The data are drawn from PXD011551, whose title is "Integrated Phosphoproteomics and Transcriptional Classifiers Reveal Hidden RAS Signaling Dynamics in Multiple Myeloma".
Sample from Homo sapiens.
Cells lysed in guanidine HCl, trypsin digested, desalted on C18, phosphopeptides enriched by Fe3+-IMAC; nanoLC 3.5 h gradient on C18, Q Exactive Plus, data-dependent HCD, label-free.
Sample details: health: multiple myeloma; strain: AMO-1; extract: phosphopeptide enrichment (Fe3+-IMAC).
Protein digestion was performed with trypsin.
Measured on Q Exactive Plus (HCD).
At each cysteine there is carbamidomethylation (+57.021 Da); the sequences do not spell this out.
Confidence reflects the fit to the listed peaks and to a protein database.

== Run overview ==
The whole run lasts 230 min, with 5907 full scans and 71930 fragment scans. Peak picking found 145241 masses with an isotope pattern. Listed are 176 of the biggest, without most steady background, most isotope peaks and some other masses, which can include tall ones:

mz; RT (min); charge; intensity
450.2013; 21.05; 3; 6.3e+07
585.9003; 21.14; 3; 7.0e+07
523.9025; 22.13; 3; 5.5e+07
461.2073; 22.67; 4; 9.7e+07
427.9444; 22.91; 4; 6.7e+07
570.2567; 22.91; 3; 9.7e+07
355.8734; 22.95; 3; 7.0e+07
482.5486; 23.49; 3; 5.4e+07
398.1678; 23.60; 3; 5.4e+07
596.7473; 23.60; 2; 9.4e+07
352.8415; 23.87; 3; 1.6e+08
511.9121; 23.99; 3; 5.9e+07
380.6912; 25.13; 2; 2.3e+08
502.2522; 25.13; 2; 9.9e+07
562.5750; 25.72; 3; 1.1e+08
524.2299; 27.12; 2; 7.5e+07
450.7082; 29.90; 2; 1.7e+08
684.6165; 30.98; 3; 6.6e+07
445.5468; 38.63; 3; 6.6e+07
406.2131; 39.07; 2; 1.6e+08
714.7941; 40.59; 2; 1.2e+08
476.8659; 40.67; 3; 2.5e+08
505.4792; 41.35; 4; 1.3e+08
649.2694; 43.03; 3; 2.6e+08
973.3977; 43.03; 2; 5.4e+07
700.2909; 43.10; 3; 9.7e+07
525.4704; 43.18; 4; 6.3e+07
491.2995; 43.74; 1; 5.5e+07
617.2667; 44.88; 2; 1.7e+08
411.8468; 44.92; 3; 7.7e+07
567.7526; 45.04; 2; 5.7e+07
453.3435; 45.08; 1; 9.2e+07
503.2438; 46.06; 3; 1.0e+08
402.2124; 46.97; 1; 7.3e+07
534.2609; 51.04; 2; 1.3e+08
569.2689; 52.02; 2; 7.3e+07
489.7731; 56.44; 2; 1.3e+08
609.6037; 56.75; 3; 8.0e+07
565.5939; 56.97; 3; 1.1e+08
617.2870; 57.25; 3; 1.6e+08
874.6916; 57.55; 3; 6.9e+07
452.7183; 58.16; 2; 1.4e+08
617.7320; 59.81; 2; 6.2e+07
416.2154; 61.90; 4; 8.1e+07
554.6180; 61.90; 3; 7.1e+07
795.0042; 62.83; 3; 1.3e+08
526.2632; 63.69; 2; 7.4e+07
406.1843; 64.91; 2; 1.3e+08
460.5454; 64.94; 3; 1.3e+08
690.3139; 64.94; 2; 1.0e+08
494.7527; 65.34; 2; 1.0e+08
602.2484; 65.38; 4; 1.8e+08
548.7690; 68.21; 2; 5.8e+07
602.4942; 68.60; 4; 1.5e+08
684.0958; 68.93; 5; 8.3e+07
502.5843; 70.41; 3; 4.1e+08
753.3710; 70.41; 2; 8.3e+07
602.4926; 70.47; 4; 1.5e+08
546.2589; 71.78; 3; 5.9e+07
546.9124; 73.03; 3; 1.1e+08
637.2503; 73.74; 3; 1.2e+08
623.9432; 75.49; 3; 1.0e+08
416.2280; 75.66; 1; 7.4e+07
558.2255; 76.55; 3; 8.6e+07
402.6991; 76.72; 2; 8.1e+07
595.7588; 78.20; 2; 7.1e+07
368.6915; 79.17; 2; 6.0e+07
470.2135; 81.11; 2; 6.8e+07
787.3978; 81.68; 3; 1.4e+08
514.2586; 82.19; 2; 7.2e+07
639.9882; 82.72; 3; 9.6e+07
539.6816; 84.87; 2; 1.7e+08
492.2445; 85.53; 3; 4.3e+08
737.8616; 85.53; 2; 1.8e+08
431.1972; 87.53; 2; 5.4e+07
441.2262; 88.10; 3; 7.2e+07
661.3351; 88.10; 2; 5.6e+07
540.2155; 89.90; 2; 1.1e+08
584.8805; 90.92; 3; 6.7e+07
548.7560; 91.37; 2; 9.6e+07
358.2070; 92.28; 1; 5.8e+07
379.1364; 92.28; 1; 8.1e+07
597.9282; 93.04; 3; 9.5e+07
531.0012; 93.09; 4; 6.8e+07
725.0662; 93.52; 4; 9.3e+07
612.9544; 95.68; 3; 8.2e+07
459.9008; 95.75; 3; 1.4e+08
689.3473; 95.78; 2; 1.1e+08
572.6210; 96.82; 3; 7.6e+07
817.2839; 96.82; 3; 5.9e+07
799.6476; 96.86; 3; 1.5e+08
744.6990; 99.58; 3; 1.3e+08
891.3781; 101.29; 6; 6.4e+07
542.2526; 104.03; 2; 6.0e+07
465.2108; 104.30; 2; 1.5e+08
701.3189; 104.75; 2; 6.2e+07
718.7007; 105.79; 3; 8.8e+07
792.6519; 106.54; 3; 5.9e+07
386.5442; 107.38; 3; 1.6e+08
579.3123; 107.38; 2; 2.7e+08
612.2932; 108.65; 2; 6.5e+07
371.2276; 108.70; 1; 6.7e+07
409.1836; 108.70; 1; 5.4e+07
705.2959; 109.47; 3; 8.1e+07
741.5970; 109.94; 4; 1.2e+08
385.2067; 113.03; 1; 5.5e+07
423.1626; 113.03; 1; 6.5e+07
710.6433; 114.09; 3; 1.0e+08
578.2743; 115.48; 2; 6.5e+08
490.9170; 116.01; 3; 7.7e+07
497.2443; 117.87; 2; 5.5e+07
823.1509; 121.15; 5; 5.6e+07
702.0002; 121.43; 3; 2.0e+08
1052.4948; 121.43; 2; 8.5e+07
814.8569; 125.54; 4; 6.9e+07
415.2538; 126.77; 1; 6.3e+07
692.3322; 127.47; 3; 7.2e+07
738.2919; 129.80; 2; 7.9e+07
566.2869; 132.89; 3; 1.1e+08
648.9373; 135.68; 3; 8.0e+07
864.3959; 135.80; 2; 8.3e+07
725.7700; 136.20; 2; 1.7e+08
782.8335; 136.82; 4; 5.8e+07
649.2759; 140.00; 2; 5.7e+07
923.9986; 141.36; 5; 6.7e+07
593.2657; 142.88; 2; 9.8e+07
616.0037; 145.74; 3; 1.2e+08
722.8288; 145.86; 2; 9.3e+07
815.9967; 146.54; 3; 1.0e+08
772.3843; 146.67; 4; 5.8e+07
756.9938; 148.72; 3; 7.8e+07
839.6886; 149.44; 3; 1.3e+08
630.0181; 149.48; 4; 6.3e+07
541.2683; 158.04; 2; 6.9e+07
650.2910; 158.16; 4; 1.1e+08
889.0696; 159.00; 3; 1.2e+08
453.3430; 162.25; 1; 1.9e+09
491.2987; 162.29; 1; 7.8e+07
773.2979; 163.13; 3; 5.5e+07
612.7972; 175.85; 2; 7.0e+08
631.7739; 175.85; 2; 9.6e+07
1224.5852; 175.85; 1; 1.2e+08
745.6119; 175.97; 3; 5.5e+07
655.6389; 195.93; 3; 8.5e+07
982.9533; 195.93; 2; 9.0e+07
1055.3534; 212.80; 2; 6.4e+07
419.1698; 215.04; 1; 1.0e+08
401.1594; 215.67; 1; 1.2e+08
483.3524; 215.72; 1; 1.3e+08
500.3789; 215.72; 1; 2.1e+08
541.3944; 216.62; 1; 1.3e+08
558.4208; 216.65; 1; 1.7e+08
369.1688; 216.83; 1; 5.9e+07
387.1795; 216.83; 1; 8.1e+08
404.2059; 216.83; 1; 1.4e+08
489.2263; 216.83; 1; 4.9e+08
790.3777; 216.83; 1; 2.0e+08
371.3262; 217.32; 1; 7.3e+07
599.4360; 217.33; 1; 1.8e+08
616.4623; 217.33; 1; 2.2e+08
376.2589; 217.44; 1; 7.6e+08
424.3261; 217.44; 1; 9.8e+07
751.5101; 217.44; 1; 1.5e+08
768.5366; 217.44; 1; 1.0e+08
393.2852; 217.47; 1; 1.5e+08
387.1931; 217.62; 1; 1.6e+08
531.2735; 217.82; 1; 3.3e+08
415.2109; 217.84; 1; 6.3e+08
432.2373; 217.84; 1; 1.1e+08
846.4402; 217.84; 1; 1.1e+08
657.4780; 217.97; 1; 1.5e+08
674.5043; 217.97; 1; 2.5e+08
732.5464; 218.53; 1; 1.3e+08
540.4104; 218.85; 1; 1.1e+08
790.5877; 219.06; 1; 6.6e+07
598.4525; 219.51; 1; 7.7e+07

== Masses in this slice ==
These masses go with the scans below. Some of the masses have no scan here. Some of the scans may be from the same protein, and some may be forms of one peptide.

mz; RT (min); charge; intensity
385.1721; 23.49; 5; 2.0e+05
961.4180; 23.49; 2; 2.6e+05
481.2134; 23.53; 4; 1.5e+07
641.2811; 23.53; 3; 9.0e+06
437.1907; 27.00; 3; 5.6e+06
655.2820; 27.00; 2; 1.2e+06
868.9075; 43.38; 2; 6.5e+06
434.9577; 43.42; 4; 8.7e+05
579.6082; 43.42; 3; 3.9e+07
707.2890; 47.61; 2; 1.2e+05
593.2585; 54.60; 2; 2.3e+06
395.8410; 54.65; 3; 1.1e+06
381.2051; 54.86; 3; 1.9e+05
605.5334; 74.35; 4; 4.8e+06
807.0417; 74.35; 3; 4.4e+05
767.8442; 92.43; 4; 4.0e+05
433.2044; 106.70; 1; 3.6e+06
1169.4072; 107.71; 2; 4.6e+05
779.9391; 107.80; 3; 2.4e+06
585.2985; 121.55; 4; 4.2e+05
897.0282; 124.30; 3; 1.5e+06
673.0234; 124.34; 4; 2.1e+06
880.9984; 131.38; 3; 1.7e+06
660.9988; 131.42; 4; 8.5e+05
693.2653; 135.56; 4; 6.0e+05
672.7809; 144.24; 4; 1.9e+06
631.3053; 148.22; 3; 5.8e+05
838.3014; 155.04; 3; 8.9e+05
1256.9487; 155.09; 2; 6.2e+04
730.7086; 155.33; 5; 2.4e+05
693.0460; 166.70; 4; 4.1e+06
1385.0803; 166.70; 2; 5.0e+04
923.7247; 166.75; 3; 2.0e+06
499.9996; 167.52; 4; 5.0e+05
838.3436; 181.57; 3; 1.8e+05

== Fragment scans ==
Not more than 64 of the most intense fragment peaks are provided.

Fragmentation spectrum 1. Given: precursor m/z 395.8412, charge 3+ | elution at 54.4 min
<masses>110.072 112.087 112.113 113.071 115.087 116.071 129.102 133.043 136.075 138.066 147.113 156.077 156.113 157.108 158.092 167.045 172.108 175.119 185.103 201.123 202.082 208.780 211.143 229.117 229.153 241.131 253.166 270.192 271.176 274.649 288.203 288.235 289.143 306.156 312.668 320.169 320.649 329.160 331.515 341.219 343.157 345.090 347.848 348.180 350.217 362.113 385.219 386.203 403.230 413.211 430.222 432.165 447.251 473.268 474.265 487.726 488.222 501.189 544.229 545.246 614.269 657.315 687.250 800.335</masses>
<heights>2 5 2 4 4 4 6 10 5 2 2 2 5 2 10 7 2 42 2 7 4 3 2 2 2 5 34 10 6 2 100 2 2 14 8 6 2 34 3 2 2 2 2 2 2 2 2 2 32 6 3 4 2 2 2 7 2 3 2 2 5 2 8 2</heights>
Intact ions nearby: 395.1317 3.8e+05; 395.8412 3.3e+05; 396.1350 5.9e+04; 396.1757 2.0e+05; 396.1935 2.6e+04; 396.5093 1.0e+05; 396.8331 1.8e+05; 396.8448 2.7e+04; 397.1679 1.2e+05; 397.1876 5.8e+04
Assigned peaks: y1 +R at 175.119; y2 +L at 288.203; y3 +D at 403.230; y4 +A at 474.265; b2 +LR at 270.192; b3 +C at 430.222; b4 +D at 545.246; y1-H2O at 157.108; y1-NH3 at 158.092; y2-NH3 at 271.176; y3-H2O at 385.219; y3-NH3 at 386.203; y8-H3PO4++ at 487.726; b2-NH3 at 253.166; b5-H3PO4 at 614.269; b6-H3PO4++ at 343.157; b7-H3PO4 at 800.335; internal DL-CO at 201.123; internal DL at 229.117; internal RCD at 432.165; R-NH3 immonium at 112.087; C(cam) immonium at 133.043
Peptide call: LRCDS(ph)ADLR, probability 99%
From: Bcl-2-associated transcription factor 1 (BCLAF1, Q9NYF8)

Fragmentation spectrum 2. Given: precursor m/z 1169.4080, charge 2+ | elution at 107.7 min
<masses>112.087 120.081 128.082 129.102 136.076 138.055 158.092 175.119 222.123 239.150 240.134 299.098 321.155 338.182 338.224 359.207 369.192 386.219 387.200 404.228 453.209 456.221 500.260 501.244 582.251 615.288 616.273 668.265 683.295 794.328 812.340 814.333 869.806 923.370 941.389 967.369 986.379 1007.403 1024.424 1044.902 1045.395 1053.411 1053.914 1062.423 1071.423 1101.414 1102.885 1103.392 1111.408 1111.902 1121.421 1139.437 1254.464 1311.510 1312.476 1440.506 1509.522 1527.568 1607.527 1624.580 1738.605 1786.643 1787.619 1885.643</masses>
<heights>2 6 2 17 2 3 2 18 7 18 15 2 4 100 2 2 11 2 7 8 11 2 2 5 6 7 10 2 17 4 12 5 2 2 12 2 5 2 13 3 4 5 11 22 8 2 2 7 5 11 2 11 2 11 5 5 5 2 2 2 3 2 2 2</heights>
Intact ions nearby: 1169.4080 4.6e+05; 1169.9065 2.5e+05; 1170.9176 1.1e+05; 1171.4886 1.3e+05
Assigned peaks: y1 +R at 175.119; y2 +Y at 338.182; y3 +D at 453.209; y4 +E at 582.251; y5 +T at 683.295; y6 +E at 812.340; y7 +E at 941.389; b3 +QKF at 404.228; y1-NH3 at 158.092; y2-NH3 at 321.155; y6-H2O at 794.328; y7-H2O at 923.370; y8-H3PO4 at 1024.424; y9-H3PO4 at 1139.437; y10-H3PO4 at 1254.464; y13-H3PO4 at 1607.527; b2-H2O at 239.150; b2-NH3 at 240.134; b3-H2O at 386.219; b3-NH3 at 387.200; b4-H2O at 500.260; b4-NH3 at 501.244; b5-H2O at 615.288; b5-NH3 at 616.273; b15-H3PO4 at 1787.619; R-NH3 immonium at 112.087; F immonium at 120.081; Y immonium at 136.076
Peptide call: QKFNDS(ph)EGDDT(ph)EETEDYR, probability 98%
From: Bcl-2-associated transcription factor 1 (BCLAF1, Q9NYF8)

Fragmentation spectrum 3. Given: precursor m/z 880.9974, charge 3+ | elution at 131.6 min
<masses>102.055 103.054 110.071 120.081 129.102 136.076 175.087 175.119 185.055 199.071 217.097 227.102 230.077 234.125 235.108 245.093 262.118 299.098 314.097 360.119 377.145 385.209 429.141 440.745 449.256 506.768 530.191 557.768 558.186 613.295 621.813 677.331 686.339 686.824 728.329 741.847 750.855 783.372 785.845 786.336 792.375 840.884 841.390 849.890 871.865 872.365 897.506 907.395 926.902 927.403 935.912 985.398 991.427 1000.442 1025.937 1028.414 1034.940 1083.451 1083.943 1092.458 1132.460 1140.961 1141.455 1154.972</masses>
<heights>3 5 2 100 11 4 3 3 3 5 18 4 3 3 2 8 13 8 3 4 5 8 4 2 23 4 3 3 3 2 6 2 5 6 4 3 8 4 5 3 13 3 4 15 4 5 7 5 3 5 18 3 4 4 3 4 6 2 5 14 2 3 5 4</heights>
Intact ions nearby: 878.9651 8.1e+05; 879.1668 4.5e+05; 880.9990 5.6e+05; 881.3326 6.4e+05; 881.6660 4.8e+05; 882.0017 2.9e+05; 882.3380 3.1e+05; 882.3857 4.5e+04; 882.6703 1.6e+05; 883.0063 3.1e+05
Assigned peaks: y6 at 897.506; y6++ at 449.256; y7++ +D at 506.768; y9++ +TE at 621.813; y10++ +E at 686.339; y11++ +E at 750.855; b2 +FN at 262.118; b3 +D at 377.145; y1-H2O at 129.102; y6-NH3++ at 440.745; y9-NH3++ at 613.295; y10-H2O++ at 677.331; y11-H2O++ at 741.847; y12-H3PO4++ at 792.375; y13-H3PO4++ at 849.890; y14-H3PO4++ at 907.395; y15-H3PO4++ at 935.912; y16-H3PO4++ at 1000.442; y18-H3PO4++ at 1141.455; b2-NH3 at 245.093; b3-NH3 at 360.119; a2 at 234.125; internal ND at 230.077; E immonium at 102.055; F immonium at 120.081; Y immonium at 136.076
Peptide call: FNDS(ph)EGDDT(ph)EETEDYRQFRK, probability 95%
From: Bcl-2-associated transcription factor 1 (BCLAF1, Q9NYF8)

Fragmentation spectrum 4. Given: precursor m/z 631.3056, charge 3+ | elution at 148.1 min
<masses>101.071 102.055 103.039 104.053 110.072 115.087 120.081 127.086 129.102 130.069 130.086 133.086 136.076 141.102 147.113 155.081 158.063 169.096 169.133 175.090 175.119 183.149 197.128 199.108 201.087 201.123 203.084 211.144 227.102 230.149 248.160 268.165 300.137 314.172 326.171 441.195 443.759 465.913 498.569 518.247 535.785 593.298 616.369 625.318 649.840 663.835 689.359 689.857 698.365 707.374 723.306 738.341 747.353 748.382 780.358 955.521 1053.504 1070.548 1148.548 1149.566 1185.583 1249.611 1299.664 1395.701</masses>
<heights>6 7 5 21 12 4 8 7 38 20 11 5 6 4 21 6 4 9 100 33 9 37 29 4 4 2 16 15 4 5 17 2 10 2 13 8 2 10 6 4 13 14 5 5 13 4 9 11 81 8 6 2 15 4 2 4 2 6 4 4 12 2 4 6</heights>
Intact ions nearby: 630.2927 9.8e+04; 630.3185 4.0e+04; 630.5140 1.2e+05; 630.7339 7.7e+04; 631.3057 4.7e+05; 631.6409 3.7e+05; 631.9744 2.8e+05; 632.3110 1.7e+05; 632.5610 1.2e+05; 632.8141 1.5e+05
Assigned peaks: y1 +K at 147.113; y2 +T at 248.160; y6 at 616.369; y8++ +NR at 443.759; y9 +S(ph) at 1053.504; y13++ at 747.353; b2 +MA at 203.084; b3 +P at 300.137; y1-H2O at 129.102; y1-NH3 at 130.086; y2-H2O at 230.149; y9-H2O++ at 518.247; y10-H3PO4 at 1070.548; y10-H3PO4++ at 535.785; y11-H3PO4 at 1185.583; y11-H3PO4++ at 593.298; y12-H3PO4++ at 649.840; y13-H3PO4++ at 698.365; y13-H2O++ at 738.341; a2 at 175.090; internal AP-CO at 141.102; internal AP at 169.096; internal PV-CO at 169.133; internal PL-CO at 183.149; internal PV at 197.128; internal SL at 201.123; internal PL at 211.144; internal APV at 268.165; internal PLD at 326.171; internal PLDD at 441.195; M immonium at 104.053
Peptide call: MAPVPLDDS(ph)NRPASLTK, probability 98%
From: Bcl-2-associated transcription factor 1 (BCLAF1, Q9NYF8)

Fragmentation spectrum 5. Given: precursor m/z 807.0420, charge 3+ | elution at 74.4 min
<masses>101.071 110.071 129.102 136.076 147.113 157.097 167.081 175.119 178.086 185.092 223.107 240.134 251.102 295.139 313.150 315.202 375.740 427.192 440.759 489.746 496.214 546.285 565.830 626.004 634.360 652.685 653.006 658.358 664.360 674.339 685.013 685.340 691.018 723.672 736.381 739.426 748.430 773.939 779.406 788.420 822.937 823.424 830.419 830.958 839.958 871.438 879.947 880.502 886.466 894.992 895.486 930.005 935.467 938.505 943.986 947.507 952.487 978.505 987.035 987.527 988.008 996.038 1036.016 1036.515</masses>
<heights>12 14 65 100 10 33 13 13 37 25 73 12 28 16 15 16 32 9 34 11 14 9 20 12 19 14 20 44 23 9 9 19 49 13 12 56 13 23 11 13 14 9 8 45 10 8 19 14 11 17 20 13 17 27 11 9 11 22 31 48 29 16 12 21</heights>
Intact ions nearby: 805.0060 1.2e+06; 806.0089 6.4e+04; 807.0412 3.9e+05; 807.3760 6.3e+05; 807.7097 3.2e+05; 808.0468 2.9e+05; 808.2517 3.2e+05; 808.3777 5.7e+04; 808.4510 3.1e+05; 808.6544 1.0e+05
Assigned peaks: y1 +K at 147.113; y3 +PA at 315.202; y8++ at 489.746; y9++ +I at 546.285; y13++ at 788.420; y18+++ at 723.672; b2 +YS at 251.102; y1-H2O at 129.102; y8-H3PO4 at 880.502; y8-H3PO4++ at 440.759; y10-H3PO4++ at 565.830; y11-H3PO4++ at 634.360; y11-H2O++ at 674.339; y13-H3PO4++ at 739.426; y13-H2O++ at 779.406; y15-H3PO4++ at 879.947; y16-H3PO4++ at 943.986; y18-H3PO4++ at 1036.016; a2 at 223.107; internal PSQ-H2O at 295.139; internal PSQ at 313.150; internal PSQN at 427.192; Q immonium at 101.071; H immonium at 110.071; Y immonium at 136.076; y18-H3PO4++ isotope at 1036.515
Peptide call: YSPSQNS(ph)PIHHIPSRRS(ph)PAK, probability 75% / YSPSQNS(ph)PIHHIPS(ph)RRSPAK, probability 20%
Same sequence; the site is what is uncertain.
From: Bcl-2-associated transcription factor 1 (BCLAF1, Q9NYF8)

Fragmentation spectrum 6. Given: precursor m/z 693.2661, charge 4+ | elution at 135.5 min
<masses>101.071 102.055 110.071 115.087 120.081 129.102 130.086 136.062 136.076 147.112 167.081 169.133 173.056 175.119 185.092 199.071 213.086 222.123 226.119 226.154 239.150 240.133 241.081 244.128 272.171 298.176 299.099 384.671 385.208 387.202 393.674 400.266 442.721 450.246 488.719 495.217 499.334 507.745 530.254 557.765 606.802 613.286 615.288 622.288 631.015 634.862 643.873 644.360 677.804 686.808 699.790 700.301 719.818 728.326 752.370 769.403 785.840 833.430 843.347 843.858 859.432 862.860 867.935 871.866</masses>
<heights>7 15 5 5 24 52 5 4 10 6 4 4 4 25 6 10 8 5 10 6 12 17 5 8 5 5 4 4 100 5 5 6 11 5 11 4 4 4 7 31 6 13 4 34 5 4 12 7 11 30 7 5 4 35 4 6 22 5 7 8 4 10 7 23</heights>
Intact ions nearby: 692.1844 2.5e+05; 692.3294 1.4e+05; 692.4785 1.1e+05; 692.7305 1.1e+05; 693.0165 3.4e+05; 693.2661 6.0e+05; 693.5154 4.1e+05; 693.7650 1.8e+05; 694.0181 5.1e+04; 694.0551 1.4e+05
Assigned peaks: y1 +R at 175.119; y3 +QF at 450.246; y5 +YR at 769.403; y5++ at 385.208; y6++ +D at 442.721; y8++ +TE at 557.765; y9++ +E at 622.288; y10++ +E at 686.808; y9-H2O++ at 613.286; y10-H2O++ at 677.804; y11-H3PO4++ at 728.326; y12-H3PO4++ at 785.840; y13-H3PO4++ at 843.347; y14-H3PO4++ at 871.866; b2-H2O at 239.150; b2-NH3 at 240.133; b2-H2O++ at 120.081; b3-NH3 at 387.202; b5-H2O at 615.288; a1 at 101.071; internal GD at 173.056; E immonium at 102.055; Y immonium at 136.076
Peptide call: QKFNDS(ph)EGDDT(ph)EETEDYRQFR isolated at M+1, probability 98%
From: Bcl-2-associated transcription factor 1 (BCLAF1, Q9NYF8)

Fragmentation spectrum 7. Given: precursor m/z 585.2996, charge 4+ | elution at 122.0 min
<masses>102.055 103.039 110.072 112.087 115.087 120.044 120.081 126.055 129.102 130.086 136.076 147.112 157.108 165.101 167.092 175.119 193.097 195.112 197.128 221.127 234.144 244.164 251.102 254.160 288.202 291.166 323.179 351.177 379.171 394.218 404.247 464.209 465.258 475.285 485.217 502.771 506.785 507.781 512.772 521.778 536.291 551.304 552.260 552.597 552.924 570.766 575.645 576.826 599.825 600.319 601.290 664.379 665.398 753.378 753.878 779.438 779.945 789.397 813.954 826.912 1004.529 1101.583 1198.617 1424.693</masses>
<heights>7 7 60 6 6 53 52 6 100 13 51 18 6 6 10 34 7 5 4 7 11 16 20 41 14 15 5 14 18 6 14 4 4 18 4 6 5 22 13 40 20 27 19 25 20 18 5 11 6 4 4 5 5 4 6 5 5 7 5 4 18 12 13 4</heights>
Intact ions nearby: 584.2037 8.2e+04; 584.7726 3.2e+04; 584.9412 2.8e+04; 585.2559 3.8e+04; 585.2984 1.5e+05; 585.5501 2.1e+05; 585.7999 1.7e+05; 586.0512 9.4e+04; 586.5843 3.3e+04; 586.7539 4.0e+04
Assigned peaks: y1 +K at 147.112; y2 +S at 234.144; y3 +G at 291.166; y4 +L at 404.247; y5 +A at 475.285; y10 at 1004.529; y10++ at 502.771; y11 +P at 1101.583; y11++ at 551.304; y12++ +P at 599.825; b2 +RP at 254.160; b11++ at 570.766; y1-H2O at 129.102; y1-NH3 at 130.086; b3-H3PO4 at 323.179; b4-H3PO4 at 394.218; b5-H3PO4 at 465.258; b6-H3PO4 at 536.291; b7-H3PO4 at 664.379; b11-H3PO4++ at 521.778; b16-H3PO4++ at 753.378; b17-H3PO4++ at 826.912; internal PP at 195.112; internal PSGH at 379.171; internal PPPGD at 464.209; H immonium at 110.072; R-NH3 immonium at 112.087; F immonium at 120.081; b16-H3PO4++ isotope at 753.878
Peptide call: RPS(ph)AAAKPSGHPPPGDFIALGSK, probability 99%
From: Integrator complex subunit 1 (INTS1, Q8N201)

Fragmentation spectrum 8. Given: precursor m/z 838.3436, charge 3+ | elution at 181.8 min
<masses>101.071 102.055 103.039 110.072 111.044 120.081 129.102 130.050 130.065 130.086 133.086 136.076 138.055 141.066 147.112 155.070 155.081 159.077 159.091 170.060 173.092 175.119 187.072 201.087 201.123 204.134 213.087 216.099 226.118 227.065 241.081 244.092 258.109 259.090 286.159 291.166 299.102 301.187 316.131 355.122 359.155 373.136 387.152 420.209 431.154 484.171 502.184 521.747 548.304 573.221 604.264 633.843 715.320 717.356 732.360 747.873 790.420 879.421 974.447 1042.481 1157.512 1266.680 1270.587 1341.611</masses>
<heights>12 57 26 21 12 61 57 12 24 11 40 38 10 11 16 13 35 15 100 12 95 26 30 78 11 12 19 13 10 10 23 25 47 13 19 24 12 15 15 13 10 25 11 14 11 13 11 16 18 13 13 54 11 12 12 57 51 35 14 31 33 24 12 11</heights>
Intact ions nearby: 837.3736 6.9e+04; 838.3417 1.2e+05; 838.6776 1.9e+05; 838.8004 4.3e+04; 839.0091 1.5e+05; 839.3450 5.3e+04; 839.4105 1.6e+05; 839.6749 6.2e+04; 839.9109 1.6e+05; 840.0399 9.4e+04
Assigned peaks: y1 +K at 147.112; y2 +G at 204.134; y3 +S at 291.166; y4 +E at 420.209; y5 +K at 548.304; b2 +AE at 201.087; b3 +G at 258.109; b4 +E at 387.152; y1-H2O at 129.102; y1-NH3 at 130.086; y8-H3PO4 at 879.421; y9-H3PO4 at 1042.481; y9-H3PO4++ at 521.747; y10-H3PO4 at 1157.512; y11-H3PO4 at 1270.587; a2 at 173.092; a4 at 359.155; internal EG-CO at 159.077; internal EG at 187.072; internal DQ-CO at 216.099; internal DQ at 244.092; internal EW at 316.131; internal EDQ-H2O at 355.122; internal EDQ at 373.136; internal WED at 431.154; Q immonium at 101.071; E immonium at 102.055; F immonium at 120.081; Y immonium at 136.076; W immonium at 159.091
Peptide call: AEGEWEDQEALDYFS(ph)DKESGK, probability 99%
From: Bcl-2-associated transcription factor 1 (BCLAF1, Q9NYF8)

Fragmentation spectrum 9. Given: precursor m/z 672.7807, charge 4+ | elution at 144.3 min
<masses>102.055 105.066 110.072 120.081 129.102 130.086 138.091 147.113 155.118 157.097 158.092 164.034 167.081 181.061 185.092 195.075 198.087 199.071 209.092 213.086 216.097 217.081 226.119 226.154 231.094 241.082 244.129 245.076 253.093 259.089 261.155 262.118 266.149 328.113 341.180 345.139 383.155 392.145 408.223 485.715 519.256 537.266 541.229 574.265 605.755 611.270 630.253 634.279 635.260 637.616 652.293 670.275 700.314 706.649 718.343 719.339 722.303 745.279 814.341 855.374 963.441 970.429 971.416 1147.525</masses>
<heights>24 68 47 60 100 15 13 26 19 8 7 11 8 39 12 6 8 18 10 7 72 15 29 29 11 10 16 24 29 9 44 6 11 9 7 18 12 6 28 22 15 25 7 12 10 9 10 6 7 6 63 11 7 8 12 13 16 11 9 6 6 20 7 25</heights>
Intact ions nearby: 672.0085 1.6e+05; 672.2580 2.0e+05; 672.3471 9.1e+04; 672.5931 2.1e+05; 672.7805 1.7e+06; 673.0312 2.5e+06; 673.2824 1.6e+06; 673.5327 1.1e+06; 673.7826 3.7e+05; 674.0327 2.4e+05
Assigned peaks: y1 +K at 147.113; y2 +N at 261.155; y3 +F at 408.223; y4 +E at 537.266; y5 +D at 652.293; b2 +SQ at 216.097; b3 +E at 345.139; b12++ at 722.303; b14++ +PS at 814.341; y1-H2O at 129.102; y1-NH3 at 130.086; y2-NH3 at 244.129; y4-H2O at 519.256; y5-H2O at 634.279; y5-NH3 at 635.260; y8-H3PO4 at 963.441; y10-H3PO4 at 1147.525; y10-H3PO4++ at 574.265; y12-H3PO4++ at 700.314; b2-H2O at 198.087; b2-NH3 at 199.071; b3-NH3 at 328.113; internal PS-CO at 157.097; internal PS-H2O at 167.081; internal PS at 185.092; internal DP at 213.086; internal DT at 217.081; internal PK at 226.154; internal DE at 245.076; internal HD at 253.093; internal FN at 262.118; internal PKD at 341.180; internal DEF at 392.145; internal PKDTFE at 718.343; E immonium at 102.055; H immonium at 110.072; F immonium at 120.081
Peptide call: SQEEPKDTFEHDPSES(ph)IDEFNK, probability 75% / SQEEPKDTFEHDPS(ph)ESIDEFNK, probability 15%
Same sequence; the site is what is uncertain.
From: Bcl-2-associated transcription factor 1 (BCLAF1, Q9NYF8)

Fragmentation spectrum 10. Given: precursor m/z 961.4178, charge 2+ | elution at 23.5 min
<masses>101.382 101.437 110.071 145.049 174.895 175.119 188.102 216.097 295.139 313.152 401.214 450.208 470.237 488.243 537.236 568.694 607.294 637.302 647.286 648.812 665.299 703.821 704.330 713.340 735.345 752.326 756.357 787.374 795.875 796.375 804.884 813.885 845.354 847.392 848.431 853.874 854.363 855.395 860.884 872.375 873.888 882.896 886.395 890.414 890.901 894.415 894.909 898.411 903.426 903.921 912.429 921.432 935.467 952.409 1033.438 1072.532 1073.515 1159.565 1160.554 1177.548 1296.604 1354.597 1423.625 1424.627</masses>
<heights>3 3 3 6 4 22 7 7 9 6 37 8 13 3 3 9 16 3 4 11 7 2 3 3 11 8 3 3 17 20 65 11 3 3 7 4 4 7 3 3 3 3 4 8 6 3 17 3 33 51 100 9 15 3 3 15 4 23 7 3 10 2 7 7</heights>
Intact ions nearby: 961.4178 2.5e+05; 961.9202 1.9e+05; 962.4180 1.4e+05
Assigned peaks: y1 +R at 175.119; y3 +PE at 401.214; y8 at 1033.438; y14++ at 853.874; b2 +NT at 216.097; b3 +P at 313.152; b6 +SQH at 665.299; b7 +S at 752.326; y4-H3PO4 at 470.237; y5-H3PO4 at 607.294; y6-H3PO4 at 735.345; y7-H3PO4 at 848.431; y8-H3PO4 at 935.467; y9-H3PO4 at 1072.532; y10-H3PO4 at 1159.565; y11-H3PO4 at 1296.604; y11-H3PO4++ at 648.812; y13-H3PO4++ at 756.357; y14-H3PO4++ at 804.884; y14-NH3++ at 845.354; b3-H2O at 295.139; b6-H2O at 647.286; a2 at 188.102; a6 at 637.302; precursor-H3PO4++ at 912.429; precursor-H2O++ at 952.409; internal PSQH at 450.208; H immonium at 110.071
Peptide call: NTPSQHSHSIQHS(ph)PER, probability 99%
From: Bcl-2-associated transcription factor 1 (BCLAF1, Q9NYF8)

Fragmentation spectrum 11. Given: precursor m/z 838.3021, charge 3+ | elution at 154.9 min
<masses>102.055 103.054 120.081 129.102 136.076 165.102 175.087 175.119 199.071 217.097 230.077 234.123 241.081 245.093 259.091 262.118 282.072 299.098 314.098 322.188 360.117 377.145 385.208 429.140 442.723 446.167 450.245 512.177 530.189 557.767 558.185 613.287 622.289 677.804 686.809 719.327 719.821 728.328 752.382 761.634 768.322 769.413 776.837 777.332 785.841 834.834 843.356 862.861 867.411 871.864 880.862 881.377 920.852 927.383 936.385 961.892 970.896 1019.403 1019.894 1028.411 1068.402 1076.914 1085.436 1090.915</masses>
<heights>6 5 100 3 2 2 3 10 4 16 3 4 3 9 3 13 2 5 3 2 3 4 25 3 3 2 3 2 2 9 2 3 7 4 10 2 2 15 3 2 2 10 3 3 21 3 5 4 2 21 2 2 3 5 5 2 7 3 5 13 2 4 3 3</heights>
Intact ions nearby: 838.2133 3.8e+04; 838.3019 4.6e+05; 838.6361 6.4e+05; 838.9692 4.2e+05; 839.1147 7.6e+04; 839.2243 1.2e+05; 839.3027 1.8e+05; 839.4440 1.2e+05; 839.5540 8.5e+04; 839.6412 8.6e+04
Against scan 3, the neutral mass is about 128.09 Da lighter. The peaks in common include scan 3's b2 and b3. Shifted by that mass, divided by the ion's charge: that scan's y6 to 769.413 (y5 here), y6++ to 385.208 (y5++ here), y7++ to 442.723 (y6++ here), y9++ to 557.767 (y8++ here), y10++ to 622.289 (y9++ here).
Assigned peaks: y1 +R at 175.119; y2 +F at 322.188; y3 +Q at 450.245; y5 +YR at 769.413; y5++ at 385.208; y6++ +D at 442.723; y8++ +TE at 557.767; y9++ +E at 622.289; y10++ +E at 686.809; y12++ +DT(ph) at 834.834; y14++ +GD at 920.852; b2 +FN at 262.118; b3 +D at 377.145; y5-NH3 at 752.382; y6-NH3 at 867.411; y9-H2O++ at 613.287; y10-H2O++ at 677.804; y11-H3PO4++ at 728.328; y12-H3PO4++ at 785.841; y13-H3PO4++ at 843.356; y14-H3PO4++ at 871.864; y15-H3PO4++ at 936.385; y16-H3PO4++ at 1019.894; b2-NH3 at 245.093; b3-NH3 at 360.117; b4-H3PO4 at 446.167; a2 at 234.123; internal ND at 230.077; internal EE-H2O at 241.081; internal EE at 259.091; E immonium at 102.055; F immonium at 120.081; Y immonium at 136.076
Peptide call: FNDS(ph)EGDDT(ph)EETEDYRQFR, probability 98%
From: Bcl-2-associated transcription factor 1 (BCLAF1, Q9NYF8)

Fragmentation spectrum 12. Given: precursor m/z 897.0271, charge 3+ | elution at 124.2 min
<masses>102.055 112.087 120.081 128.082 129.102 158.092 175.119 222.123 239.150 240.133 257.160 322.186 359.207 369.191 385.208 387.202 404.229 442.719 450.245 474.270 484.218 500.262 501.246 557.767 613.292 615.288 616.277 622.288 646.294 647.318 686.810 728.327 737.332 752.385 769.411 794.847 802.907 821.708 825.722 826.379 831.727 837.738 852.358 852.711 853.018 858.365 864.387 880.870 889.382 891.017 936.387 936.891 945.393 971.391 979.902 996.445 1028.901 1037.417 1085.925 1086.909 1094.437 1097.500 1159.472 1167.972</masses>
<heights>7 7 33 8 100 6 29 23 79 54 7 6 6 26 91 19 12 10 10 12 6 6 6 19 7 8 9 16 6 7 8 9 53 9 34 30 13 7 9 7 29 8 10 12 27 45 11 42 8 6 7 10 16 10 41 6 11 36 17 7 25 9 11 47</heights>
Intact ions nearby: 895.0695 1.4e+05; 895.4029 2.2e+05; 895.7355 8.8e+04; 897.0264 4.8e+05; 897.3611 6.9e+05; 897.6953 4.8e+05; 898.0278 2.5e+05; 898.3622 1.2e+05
Relative to scan 11, this peptide measures about 176.18 Da heavier. Recurring here: scan 11's y2, y3, y5, y5++, y6++, y8++, y9++ and y10++.
Assigned peaks: y1 +R at 175.119; y2 +F at 322.186; y3 +Q at 450.245; y5 +YR at 769.411; y5++ at 385.208; y6++ +D at 442.719; y8++ +TE at 557.767; y9++ +E at 622.288; y10++ +E at 686.810; y11++ +T at 737.332; y12++ +D at 794.847; y13++ +D at 852.358; y14++ +G at 880.870; y15++ +E at 945.393; b2 +QK at 257.160; b3 +F at 404.229; y1-NH3 at 158.092; y5-NH3 at 752.385; y7-NH3 at 996.445; y8-NH3 at 1097.500; y11-H2O++ at 728.327; y15-H2O++ at 936.387; y16-H3PO4++ at 979.902; y17-H3PO4++ at 1037.417; y18-H3PO4++ at 1094.437; y19-H3PO4++ at 1167.972; b2-H2O at 239.150; b2-NH3 at 240.133; b2-H2O++ at 120.081; b3-NH3 at 387.202; b4-H2O at 500.262; b4-NH3 at 501.246; b5-H2O at 615.288; b5-NH3 at 616.277; precursor-H2O+++ at 891.017; E immonium at 102.055; R-NH3 immonium at 112.087; y15-H2O++ isotope at 936.891
Peptide call: QKFNDS(ph)EGDDTEETEDYRQFR, probability 99%
From: Bcl-2-associated transcription factor 1 (BCLAF1, Q9NYF8)

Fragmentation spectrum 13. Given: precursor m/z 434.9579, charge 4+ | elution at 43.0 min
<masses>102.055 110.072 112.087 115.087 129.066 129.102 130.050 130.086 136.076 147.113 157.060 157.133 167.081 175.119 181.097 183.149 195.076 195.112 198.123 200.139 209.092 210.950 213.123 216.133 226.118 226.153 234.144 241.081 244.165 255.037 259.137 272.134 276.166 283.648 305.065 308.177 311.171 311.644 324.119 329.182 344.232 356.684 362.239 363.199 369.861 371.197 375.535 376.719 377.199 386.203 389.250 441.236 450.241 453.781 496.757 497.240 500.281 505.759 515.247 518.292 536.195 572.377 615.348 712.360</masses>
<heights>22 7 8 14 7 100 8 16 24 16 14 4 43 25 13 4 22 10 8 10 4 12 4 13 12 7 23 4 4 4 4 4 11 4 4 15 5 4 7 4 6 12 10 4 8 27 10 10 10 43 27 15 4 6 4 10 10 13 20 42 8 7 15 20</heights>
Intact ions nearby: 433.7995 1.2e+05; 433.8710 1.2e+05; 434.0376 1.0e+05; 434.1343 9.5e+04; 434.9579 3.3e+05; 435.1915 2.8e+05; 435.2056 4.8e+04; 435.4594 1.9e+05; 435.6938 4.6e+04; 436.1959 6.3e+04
Assigned peaks: y1 +K at 147.113; y2 +S at 234.144; y3 +K at 362.239; y5 +PL at 572.377; b2 +KA at 200.139; b3 +E at 329.182; b4 +G at 386.203; b5 +E at 515.247; y1-H2O at 129.102; y1-NH3 at 130.086; y2-H2O at 216.133; y3-H2O at 344.232; y8-H3PO4++ at 450.241; b3-H2O at 311.171; b5-H2O at 497.240; E immonium at 102.055
Peptide call: KAEGEPQEES(ph)PLKSK, probability 99%
From: Bcl-2-associated transcription factor 1 (BCLAF1, Q9NYF8)

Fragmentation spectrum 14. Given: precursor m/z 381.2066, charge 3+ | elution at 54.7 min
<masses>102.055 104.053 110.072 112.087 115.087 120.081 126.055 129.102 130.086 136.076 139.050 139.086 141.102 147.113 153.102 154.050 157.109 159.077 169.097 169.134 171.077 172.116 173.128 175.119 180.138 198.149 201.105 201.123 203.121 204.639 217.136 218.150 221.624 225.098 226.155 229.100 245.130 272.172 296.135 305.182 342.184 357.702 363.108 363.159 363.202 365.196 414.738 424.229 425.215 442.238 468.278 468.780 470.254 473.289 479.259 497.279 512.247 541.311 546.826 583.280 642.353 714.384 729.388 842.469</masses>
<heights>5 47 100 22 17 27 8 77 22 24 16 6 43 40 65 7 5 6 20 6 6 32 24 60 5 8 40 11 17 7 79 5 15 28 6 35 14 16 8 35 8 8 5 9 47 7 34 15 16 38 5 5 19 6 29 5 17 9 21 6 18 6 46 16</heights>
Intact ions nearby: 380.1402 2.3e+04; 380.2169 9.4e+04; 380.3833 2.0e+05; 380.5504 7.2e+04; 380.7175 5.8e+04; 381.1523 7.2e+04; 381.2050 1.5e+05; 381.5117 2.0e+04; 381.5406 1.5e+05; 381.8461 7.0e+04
Assigned peaks: y1 +K at 147.113; y2 +A at 218.150; y3 +S at 305.182; y4 +H at 442.238; y4++ at 221.624; y5 +V at 541.311; y6 +T at 642.353; y7 +S at 729.388; y7++ at 365.196; y8 +L at 842.469; b2 +AP at 169.097; y1-H2O at 129.102; y1-NH3 at 130.086; y2-NH3 at 201.123; y4-H2O at 424.229; y4-NH3 at 425.215; b6-H2O at 583.280; a2 at 141.102; internal HSA at 296.135; internal PML at 342.184; M immonium at 104.053; H immonium at 110.072
Peptide call: APMLSTVHSAK, probability 99%
From: Bcl-2-associated transcription factor 1 (BCLAF1, Q9NYF8)

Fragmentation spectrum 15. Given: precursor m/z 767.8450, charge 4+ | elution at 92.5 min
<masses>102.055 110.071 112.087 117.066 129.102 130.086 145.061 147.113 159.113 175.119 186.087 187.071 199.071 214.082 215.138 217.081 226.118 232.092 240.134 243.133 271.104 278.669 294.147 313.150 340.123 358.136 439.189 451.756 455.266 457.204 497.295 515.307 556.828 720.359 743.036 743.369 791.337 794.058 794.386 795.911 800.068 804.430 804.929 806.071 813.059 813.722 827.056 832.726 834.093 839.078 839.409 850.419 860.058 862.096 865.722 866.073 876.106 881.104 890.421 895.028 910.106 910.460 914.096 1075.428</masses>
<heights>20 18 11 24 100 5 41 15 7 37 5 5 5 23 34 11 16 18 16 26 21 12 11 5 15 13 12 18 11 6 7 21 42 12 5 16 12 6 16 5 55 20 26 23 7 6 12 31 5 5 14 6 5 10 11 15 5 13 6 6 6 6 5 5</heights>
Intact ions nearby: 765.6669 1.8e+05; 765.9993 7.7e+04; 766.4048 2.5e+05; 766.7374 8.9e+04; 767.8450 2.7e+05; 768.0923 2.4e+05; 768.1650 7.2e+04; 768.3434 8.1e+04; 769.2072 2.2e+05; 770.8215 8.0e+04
Assigned peaks: y1 +R at 175.119; y4 +PSR at 515.307; y7++ +HHI at 451.756; y9++ +PI at 556.828; b2 +SG at 145.061; b3 +S at 232.092; y4-H2O at 497.295; y14-H3PO4++ at 804.430; b3-H2O at 214.082; b4-H2O at 271.104; b5-H2O at 358.136; b6-H2O at 457.204; a2 at 117.066; internal PSQ at 313.150; H immonium at 110.071; R-NH3 immonium at 112.087; y14-H3PO4++ isotope at 804.929
Peptide call: SGSGSVGNGSSRYS(ph)PSQNS(ph)PIHHIPSRR, probability 40% / SGSGSVGNGSSRYS(ph)PS(ph)QNSPIHHIPSRR, probability 10% / SGSGSVGNGSS(ph)RYSPSQNS(ph)PIHHIPSRR, probability 10% / SGSGSVGNGS(ph)SRYSPSQNS(ph)PIHHIPSRR, probability 5%
Same sequence; the site is what is uncertain.
From: Bcl-2-associated transcription factor 1 (BCLAF1, Q9NYF8), if the peptide is right

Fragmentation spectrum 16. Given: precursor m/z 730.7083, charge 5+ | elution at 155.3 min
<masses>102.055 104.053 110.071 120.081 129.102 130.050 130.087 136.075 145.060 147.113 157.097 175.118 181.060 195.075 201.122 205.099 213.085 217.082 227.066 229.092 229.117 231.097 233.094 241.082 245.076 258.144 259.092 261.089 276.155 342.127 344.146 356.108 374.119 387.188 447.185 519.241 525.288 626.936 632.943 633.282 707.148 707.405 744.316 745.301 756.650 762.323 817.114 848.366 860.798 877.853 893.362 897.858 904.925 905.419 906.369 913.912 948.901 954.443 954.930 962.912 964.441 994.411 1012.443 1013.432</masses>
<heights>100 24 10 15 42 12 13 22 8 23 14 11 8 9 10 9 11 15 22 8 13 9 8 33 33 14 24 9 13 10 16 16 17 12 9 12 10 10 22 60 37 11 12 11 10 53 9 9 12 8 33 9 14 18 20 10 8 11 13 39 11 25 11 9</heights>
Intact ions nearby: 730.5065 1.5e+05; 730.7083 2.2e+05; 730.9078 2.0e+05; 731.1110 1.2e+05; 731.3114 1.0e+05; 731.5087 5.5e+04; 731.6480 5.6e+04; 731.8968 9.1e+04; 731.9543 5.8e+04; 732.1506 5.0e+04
Assigned peaks: y1 +K at 147.113; y2 +E at 276.155; y4 +NE at 519.241; y5 +N at 633.282; y6 +E at 762.323; y7 +M at 893.362; y7++ at 447.185; y8 +T at 994.411; b2 +SG at 145.060; b15++ at 877.853; b16++ +G at 906.369; b17++ +I at 962.912; b18++ +V at 1012.443; b20+++ +ED at 756.650; y1-H2O at 129.102; y1-NH3 at 130.087; y2-H2O at 258.144; y3-H2O at 387.188; y6-H2O at 744.316; y6-NH3 at 745.301; b16-NH3++ at 897.858; internal VE-CO at 201.122; internal TM-CO at 205.099; internal ET-H2O at 213.085; internal ED-CO at 217.082; internal ED-H2O at 227.066; internal NN at 229.092; internal VE at 229.117; internal ET at 231.097; internal TM at 233.094; internal EE-H2O at 241.082; internal ED at 245.076; internal EE at 259.092; internal ME at 261.089; internal VED at 344.146; internal EDE-H2O at 356.108; internal EDE at 374.119; E immonium at 102.055; M immonium at 104.053; H immonium at 110.071; Y immonium at 136.075
Peptide call: SGSS(ph)PKWTHDKYQGDGIVEDEEETMENNEEK isolated at M+1, probability 65% / SGS(ph)SPKWTHDKYQGDGIVEDEEETMENNEEK isolated at M+1, probability 15% / SGSSPKWT(ph)HDKYQGDGIVEDEEETMENNEEK isolated at M+1, probability 5%
Same sequence; the site is what is uncertain.
From: Bcl-2-associated transcription factor 1 (BCLAF1, Q9NYF8)

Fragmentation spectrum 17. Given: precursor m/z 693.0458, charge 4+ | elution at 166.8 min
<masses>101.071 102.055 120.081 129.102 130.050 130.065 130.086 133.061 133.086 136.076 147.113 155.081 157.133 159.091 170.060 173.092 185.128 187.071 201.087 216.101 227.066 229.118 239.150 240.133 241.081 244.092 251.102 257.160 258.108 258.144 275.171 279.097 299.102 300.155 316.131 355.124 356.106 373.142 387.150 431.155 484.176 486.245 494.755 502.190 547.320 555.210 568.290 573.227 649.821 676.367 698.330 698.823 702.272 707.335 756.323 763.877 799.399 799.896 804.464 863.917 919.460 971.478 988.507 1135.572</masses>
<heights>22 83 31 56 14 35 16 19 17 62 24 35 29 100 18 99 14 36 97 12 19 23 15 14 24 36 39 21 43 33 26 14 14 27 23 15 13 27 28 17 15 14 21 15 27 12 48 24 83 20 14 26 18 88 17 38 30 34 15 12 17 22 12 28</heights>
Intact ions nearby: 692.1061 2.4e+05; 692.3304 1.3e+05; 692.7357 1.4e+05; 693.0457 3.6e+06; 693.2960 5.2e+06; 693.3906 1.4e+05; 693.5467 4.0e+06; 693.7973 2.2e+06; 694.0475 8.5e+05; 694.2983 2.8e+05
Relative to scan 8, the neutral mass is about 256.15 Da heavier. The peaks in common include that scan's b2, b3, b4 and y1. Shifted by that mass: scan 8's y3 to 547.320 (y5 here), y4 to 676.367 (y6 here), y5 to 804.464 (y7 here).
Assigned peaks: y1 +K at 147.113; y2 +Q at 275.171; y5 +SGK at 547.320; y6 +E at 676.367; y7 +K at 804.464; y12++ at 756.323; b2 +AE at 201.087; b3 +G at 258.108; b4 +E at 387.150; b5 +W at 573.227; b6 +E at 702.272; y1-H2O at 129.102; y1-NH3 at 130.086; y2-H2O at 257.160; y2-NH3 at 258.144; y9-H3PO4 at 988.507; y9-H3PO4++ at 494.755; y10-H3PO4 at 1135.572; y10-H3PO4++ at 568.290; y11-H3PO4++ at 649.821; y12-H3PO4++ at 707.335; y13-H3PO4++ at 763.877; y14-H3PO4++ at 799.399; y15-H3PO4++ at 863.917; a2 at 173.092; internal AL-CO at 157.133; internal AL at 185.128; internal EG at 187.071; internal LD at 229.118; internal DQ at 244.092; internal DY-CO at 251.102; internal DY at 279.097; internal ALD at 300.155; internal EW at 316.131; internal WED at 431.155; internal EGEW at 502.190; Q immonium at 101.071; E immonium at 102.055; F immonium at 120.081; Y immonium at 136.076; W immonium at 159.091; y14-H3PO4++ isotope at 799.896
Peptide call: AEGEWEDQEALDYFS(ph)DKESGKQK, probability 99%
From: Bcl-2-associated transcription factor 1 (BCLAF1, Q9NYF8)

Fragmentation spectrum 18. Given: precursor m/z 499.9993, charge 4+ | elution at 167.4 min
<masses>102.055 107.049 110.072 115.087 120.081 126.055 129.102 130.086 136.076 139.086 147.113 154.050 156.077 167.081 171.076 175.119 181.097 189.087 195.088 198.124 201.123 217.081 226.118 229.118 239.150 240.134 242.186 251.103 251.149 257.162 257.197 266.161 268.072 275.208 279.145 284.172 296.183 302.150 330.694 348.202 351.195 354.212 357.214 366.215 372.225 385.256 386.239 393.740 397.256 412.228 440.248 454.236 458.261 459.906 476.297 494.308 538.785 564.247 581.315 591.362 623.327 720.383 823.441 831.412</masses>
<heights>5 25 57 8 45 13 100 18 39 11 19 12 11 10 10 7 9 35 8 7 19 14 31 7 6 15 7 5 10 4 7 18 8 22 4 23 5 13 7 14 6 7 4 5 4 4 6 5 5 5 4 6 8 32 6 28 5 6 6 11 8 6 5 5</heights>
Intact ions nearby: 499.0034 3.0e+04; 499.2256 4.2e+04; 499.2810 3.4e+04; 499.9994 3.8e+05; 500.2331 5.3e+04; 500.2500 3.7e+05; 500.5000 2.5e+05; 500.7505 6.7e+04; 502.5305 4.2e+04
Assigned peaks: y1 +K at 147.113; y2 +H at 284.172; y3 +L at 397.256; y4 +P at 494.308; y5 +P at 591.362; y5++ at 296.183; b2 +SE at 217.081; b4 +KL at 458.261; b6++ +KD at 351.195; b9++ +LFD at 538.785; y1-H2O at 129.102; y1-NH3 at 130.086; y2-H2O at 266.161; y4-H2O at 476.297; y6-H3PO4++ at 330.694; y7-H3PO4 at 823.441; y7-H3PO4++ at 412.228; b4-H2O at 440.248; a2 at 189.087; internal PLH at 348.202; internal LKD at 357.214; E immonium at 102.055; H immonium at 110.072; F immonium at 120.081; Y immonium at 136.076
Peptide call: SEKLKDLFDYS(ph)PPLHK, probability 99%
From: Bcl-2-associated transcription factor 1 (BCLAF1, Q9NYF8)

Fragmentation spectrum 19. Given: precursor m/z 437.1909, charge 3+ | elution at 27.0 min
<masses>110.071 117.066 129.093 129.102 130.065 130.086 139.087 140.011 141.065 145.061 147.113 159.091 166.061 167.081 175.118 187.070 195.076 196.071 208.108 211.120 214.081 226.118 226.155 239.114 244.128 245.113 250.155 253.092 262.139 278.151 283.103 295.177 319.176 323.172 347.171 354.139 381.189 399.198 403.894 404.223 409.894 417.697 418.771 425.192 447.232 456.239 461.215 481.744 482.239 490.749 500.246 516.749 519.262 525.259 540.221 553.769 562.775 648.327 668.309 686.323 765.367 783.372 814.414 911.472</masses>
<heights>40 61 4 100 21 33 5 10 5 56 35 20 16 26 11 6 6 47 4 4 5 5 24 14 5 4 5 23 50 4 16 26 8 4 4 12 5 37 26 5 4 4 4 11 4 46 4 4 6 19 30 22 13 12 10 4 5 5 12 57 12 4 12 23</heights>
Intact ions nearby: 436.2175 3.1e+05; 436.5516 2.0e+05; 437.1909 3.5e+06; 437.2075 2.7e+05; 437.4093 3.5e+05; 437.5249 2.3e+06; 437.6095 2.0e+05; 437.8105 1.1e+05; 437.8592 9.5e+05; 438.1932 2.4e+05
Assigned peaks: y1 +K at 147.113; y2 +D at 262.139; y3 +H at 399.198; y4 +T at 500.246; y5 +W at 686.323; y6 +K at 814.414; y7 +P at 911.472; y7++ at 456.239; b2 +SG at 145.061; y1-H2O at 129.102; y1-NH3 at 130.086; y2-H2O at 244.128; y2-NH3 at 245.113; y3-H2O at 381.189; y4-H2O at 482.239; y5-H2O at 668.309; y7-H2O++ at 447.232; y8-H3PO4++ at 490.749; y10-H3PO4++ at 562.775; b3-H2O at 214.081; a2 at 117.066; internal TH-CO at 211.120; internal PK at 226.155; internal TH at 239.114; internal HD at 253.092; internal THD at 354.139; internal WTH at 425.192; internal WTHD at 540.221; internal PKWTHD at 765.367; H immonium at 110.071; W immonium at 159.091
Peptide call: SGSS(ph)PKWTHDK, probability 95%
From: Bcl-2-associated transcription factor 1 (BCLAF1, Q9NYF8)

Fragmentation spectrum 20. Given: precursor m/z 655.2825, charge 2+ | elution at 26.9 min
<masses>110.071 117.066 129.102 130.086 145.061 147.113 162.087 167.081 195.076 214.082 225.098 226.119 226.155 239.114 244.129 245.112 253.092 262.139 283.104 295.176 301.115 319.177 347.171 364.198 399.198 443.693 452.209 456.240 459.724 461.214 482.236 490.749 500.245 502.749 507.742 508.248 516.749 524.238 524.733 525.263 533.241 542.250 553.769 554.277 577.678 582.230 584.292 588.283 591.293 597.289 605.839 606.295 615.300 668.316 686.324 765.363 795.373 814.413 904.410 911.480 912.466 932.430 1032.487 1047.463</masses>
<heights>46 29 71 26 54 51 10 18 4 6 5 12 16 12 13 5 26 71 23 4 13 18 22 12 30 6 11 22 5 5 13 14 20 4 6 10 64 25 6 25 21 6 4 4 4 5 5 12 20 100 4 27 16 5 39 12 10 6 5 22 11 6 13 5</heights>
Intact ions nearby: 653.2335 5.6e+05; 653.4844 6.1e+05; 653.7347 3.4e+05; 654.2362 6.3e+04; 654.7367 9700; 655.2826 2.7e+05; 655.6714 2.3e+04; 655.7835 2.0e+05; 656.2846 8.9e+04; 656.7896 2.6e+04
Same neutral mass as scan 19, at another charge and at about the same time. The peaks in common include that scan's y1, y2, y3, y4, y5, y6, y7 and y7++.
Assigned peaks: y1 +K at 147.113; y2 +D at 262.139; y3 +H at 399.198; y4 +T at 500.245; y5 +W at 686.324; y6 +K at 814.413; y7 +P at 911.480; y7++ at 456.240; b2 +SG at 145.061; b10++ at 582.230; y1-H2O at 129.102; y1-NH3 at 130.086; y2-H2O at 244.129; y2-NH3 at 245.112; y4-H2O at 482.236; y5-H2O at 668.316; y8-H3PO4++ at 490.749; b3-H2O at 214.082; b4-H3PO4 at 301.115; b10-H3PO4++ at 533.241; a2 at 117.066; precursor-H3PO4++ at 606.295; internal HD-CO at 225.098; internal PK at 226.155; internal TH at 239.114; internal HD at 253.092; internal PKWTHD at 765.363; H immonium at 110.071
Peptide call: SGSS(ph)PKWTHDK, probability 95%
From: Bcl-2-associated transcription factor 1 (BCLAF1, Q9NYF8)

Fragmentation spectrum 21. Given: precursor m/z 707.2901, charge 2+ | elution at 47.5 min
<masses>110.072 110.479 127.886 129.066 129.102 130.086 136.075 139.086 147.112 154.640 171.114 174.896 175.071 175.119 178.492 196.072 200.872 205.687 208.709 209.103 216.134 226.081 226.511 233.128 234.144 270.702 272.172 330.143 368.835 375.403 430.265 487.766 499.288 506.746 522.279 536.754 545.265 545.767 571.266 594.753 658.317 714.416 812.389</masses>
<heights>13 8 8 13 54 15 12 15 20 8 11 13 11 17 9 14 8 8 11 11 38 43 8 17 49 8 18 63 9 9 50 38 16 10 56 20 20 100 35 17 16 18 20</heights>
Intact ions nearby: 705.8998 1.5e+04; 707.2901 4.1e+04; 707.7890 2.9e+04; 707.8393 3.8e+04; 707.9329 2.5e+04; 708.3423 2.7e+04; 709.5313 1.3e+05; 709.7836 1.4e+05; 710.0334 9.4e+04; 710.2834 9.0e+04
Assigned peaks: y1 +K at 147.112; y2 +S at 234.144; y4 +PV at 430.265; y7 +SKS(ph) at 812.389; y9++ +PY at 536.754; b2 +SS at 175.071; y1-H2O at 129.102; y1-NH3 at 130.086; y2-H2O at 216.134; y5-H3PO4 at 499.288; y7-H3PO4 at 714.416; y9-H3PO4++ at 487.766; y10-H3PO4++ at 571.266; Y immonium at 136.075
Peptide call: SSS(ph)PYSKS(ph)PVSK, probability 95%
From: Bcl-2-associated transcription factor 1 (BCLAF1, Q9NYF8)

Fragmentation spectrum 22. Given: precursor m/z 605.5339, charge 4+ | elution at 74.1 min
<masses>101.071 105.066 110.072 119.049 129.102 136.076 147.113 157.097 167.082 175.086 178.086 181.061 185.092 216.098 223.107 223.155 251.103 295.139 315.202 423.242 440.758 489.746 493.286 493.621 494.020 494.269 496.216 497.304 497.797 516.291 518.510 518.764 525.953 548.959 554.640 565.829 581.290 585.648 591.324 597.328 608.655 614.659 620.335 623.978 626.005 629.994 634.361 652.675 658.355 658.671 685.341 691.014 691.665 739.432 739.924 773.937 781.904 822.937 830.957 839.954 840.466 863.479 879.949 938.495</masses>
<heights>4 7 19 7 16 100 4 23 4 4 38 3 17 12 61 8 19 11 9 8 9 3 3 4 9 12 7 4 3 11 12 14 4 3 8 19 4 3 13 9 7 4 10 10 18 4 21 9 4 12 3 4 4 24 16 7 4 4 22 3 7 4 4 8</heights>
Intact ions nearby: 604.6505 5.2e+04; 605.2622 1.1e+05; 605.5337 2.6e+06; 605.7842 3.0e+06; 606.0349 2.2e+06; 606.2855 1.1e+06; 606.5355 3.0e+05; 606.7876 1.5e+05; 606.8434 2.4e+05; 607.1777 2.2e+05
Assigned peaks: y1 +K at 147.113; y3 +PA at 315.202; y8++ at 489.746; b2 +YS at 251.103; y1-H2O at 129.102; y8-H3PO4++ at 440.758; y9-H3PO4++ at 497.304; y10-H3PO4++ at 565.829; y11-H3PO4++ at 634.361; y13-H3PO4++ at 739.432; y15-H3PO4++ at 879.949; a2 at 223.107; internal SP-CO at 157.097; internal SP-H2O at 167.082; internal SP at 185.092; internal SQ at 216.098; Q immonium at 101.071; H immonium at 110.072; Y immonium at 136.076
Peptide call: YSPSQNS(ph)PIHHIPSRRS(ph)PAK, probability 75% / YSPSQNS(ph)PIHHIPS(ph)RRSPAK, probability 20%
Same sequence; the site is what is uncertain.
From: Bcl-2-associated transcription factor 1 (BCLAF1, Q9NYF8)

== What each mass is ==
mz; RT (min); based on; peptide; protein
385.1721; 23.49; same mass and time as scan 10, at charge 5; NTPSQHSHSIQHS(ph)PER; BCLAF1
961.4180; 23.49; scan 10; NTPSQHSHSIQHS(ph)PER; BCLAF1
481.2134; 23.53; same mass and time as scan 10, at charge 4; NTPSQHSHSIQHS(ph)PER; BCLAF1
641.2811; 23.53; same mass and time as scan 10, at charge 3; NTPSQHSHSIQHS(ph)PER; BCLAF1
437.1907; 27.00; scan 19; SGSS(ph)PKWTHDK; BCLAF1
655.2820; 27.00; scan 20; SGSS(ph)PKWTHDK; BCLAF1
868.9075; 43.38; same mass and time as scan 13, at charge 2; KAEGEPQEES(ph)PLKSK; BCLAF1
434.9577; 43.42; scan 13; KAEGEPQEES(ph)PLKSK; BCLAF1
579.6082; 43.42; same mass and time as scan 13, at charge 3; KAEGEPQEES(ph)PLKSK; BCLAF1
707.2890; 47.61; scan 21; SSS(ph)PYSKS(ph)PVSK; BCLAF1
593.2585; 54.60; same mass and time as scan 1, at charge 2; LRCDS(ph)ADLR; BCLAF1
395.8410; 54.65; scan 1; LRCDS(ph)ADLR; BCLAF1
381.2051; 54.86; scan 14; APMLSTVHSAK; BCLAF1
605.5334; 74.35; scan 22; YSPSQNS(ph)PIHHIPSRRS(ph)PAK (site uncertain); BCLAF1
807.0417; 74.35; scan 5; YSPSQNS(ph)PIHHIPSRRS(ph)PAK (site uncertain); BCLAF1
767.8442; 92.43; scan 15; SGSGSVGNGSSRYS(ph)PSQNS(ph)PIHHIPSRR (only a guess); BCLAF1, if the peptide is right
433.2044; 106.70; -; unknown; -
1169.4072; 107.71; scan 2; QKFNDS(ph)EGDDT(ph)EETEDYR; BCLAF1
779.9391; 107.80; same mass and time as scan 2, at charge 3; QKFNDS(ph)EGDDT(ph)EETEDYR; BCLAF1
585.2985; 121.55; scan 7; RPS(ph)AAAKPSGHPPPGDFIALGSK; INTS1
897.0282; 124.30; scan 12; QKFNDS(ph)EGDDTEETEDYRQFR; BCLAF1
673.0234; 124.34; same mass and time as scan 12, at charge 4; QKFNDS(ph)EGDDTEETEDYRQFR; BCLAF1
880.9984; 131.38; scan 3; FNDS(ph)EGDDT(ph)EETEDYRQFRK; BCLAF1
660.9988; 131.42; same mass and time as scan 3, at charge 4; FNDS(ph)EGDDT(ph)EETEDYRQFRK; BCLAF1
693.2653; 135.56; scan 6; QKFNDS(ph)EGDDT(ph)EETEDYRQFR isolated at M+1; BCLAF1
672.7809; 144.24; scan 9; SQEEPKDTFEHDPSES(ph)IDEFNK (site uncertain); BCLAF1
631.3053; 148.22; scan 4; MAPVPLDDS(ph)NRPASLTK; BCLAF1
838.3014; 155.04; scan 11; FNDS(ph)EGDDT(ph)EETEDYRQFR; BCLAF1
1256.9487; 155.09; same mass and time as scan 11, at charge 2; FNDS(ph)EGDDT(ph)EETEDYRQFR; BCLAF1
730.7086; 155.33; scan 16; SGSS(ph)PKWTHDKYQGDGIVEDEEETMENNEEK isolated at M+1 (site uncertain); BCLAF1
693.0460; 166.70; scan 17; AEGEWEDQEALDYFS(ph)DKESGKQK; BCLAF1
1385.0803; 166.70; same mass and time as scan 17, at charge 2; AEGEWEDQEALDYFS(ph)DKESGKQK; BCLAF1
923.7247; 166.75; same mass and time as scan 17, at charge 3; AEGEWEDQEALDYFS(ph)DKESGKQK; BCLAF1
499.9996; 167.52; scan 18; SEKLKDLFDYS(ph)PPLHK; BCLAF1
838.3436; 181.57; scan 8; AEGEWEDQEALDYFS(ph)DKESGK; BCLAF1

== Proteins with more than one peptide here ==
- Scans 1, 2, 3, 4, 5, 6, 8, 9, 10, 11, 12, 13, 14, 16, 17, 18, 19, 20, 21 and 22: 17 peptides of Bcl-2-associated transcription factor 1 (BCLAF1, Q9NYF8). These scans cover residues 146-157, 168-204, 245-271, 284-303, 371-413, 502-517, 551-567, 686-694 and 881-911 of its 920 residues. Scan 15 may belong here too.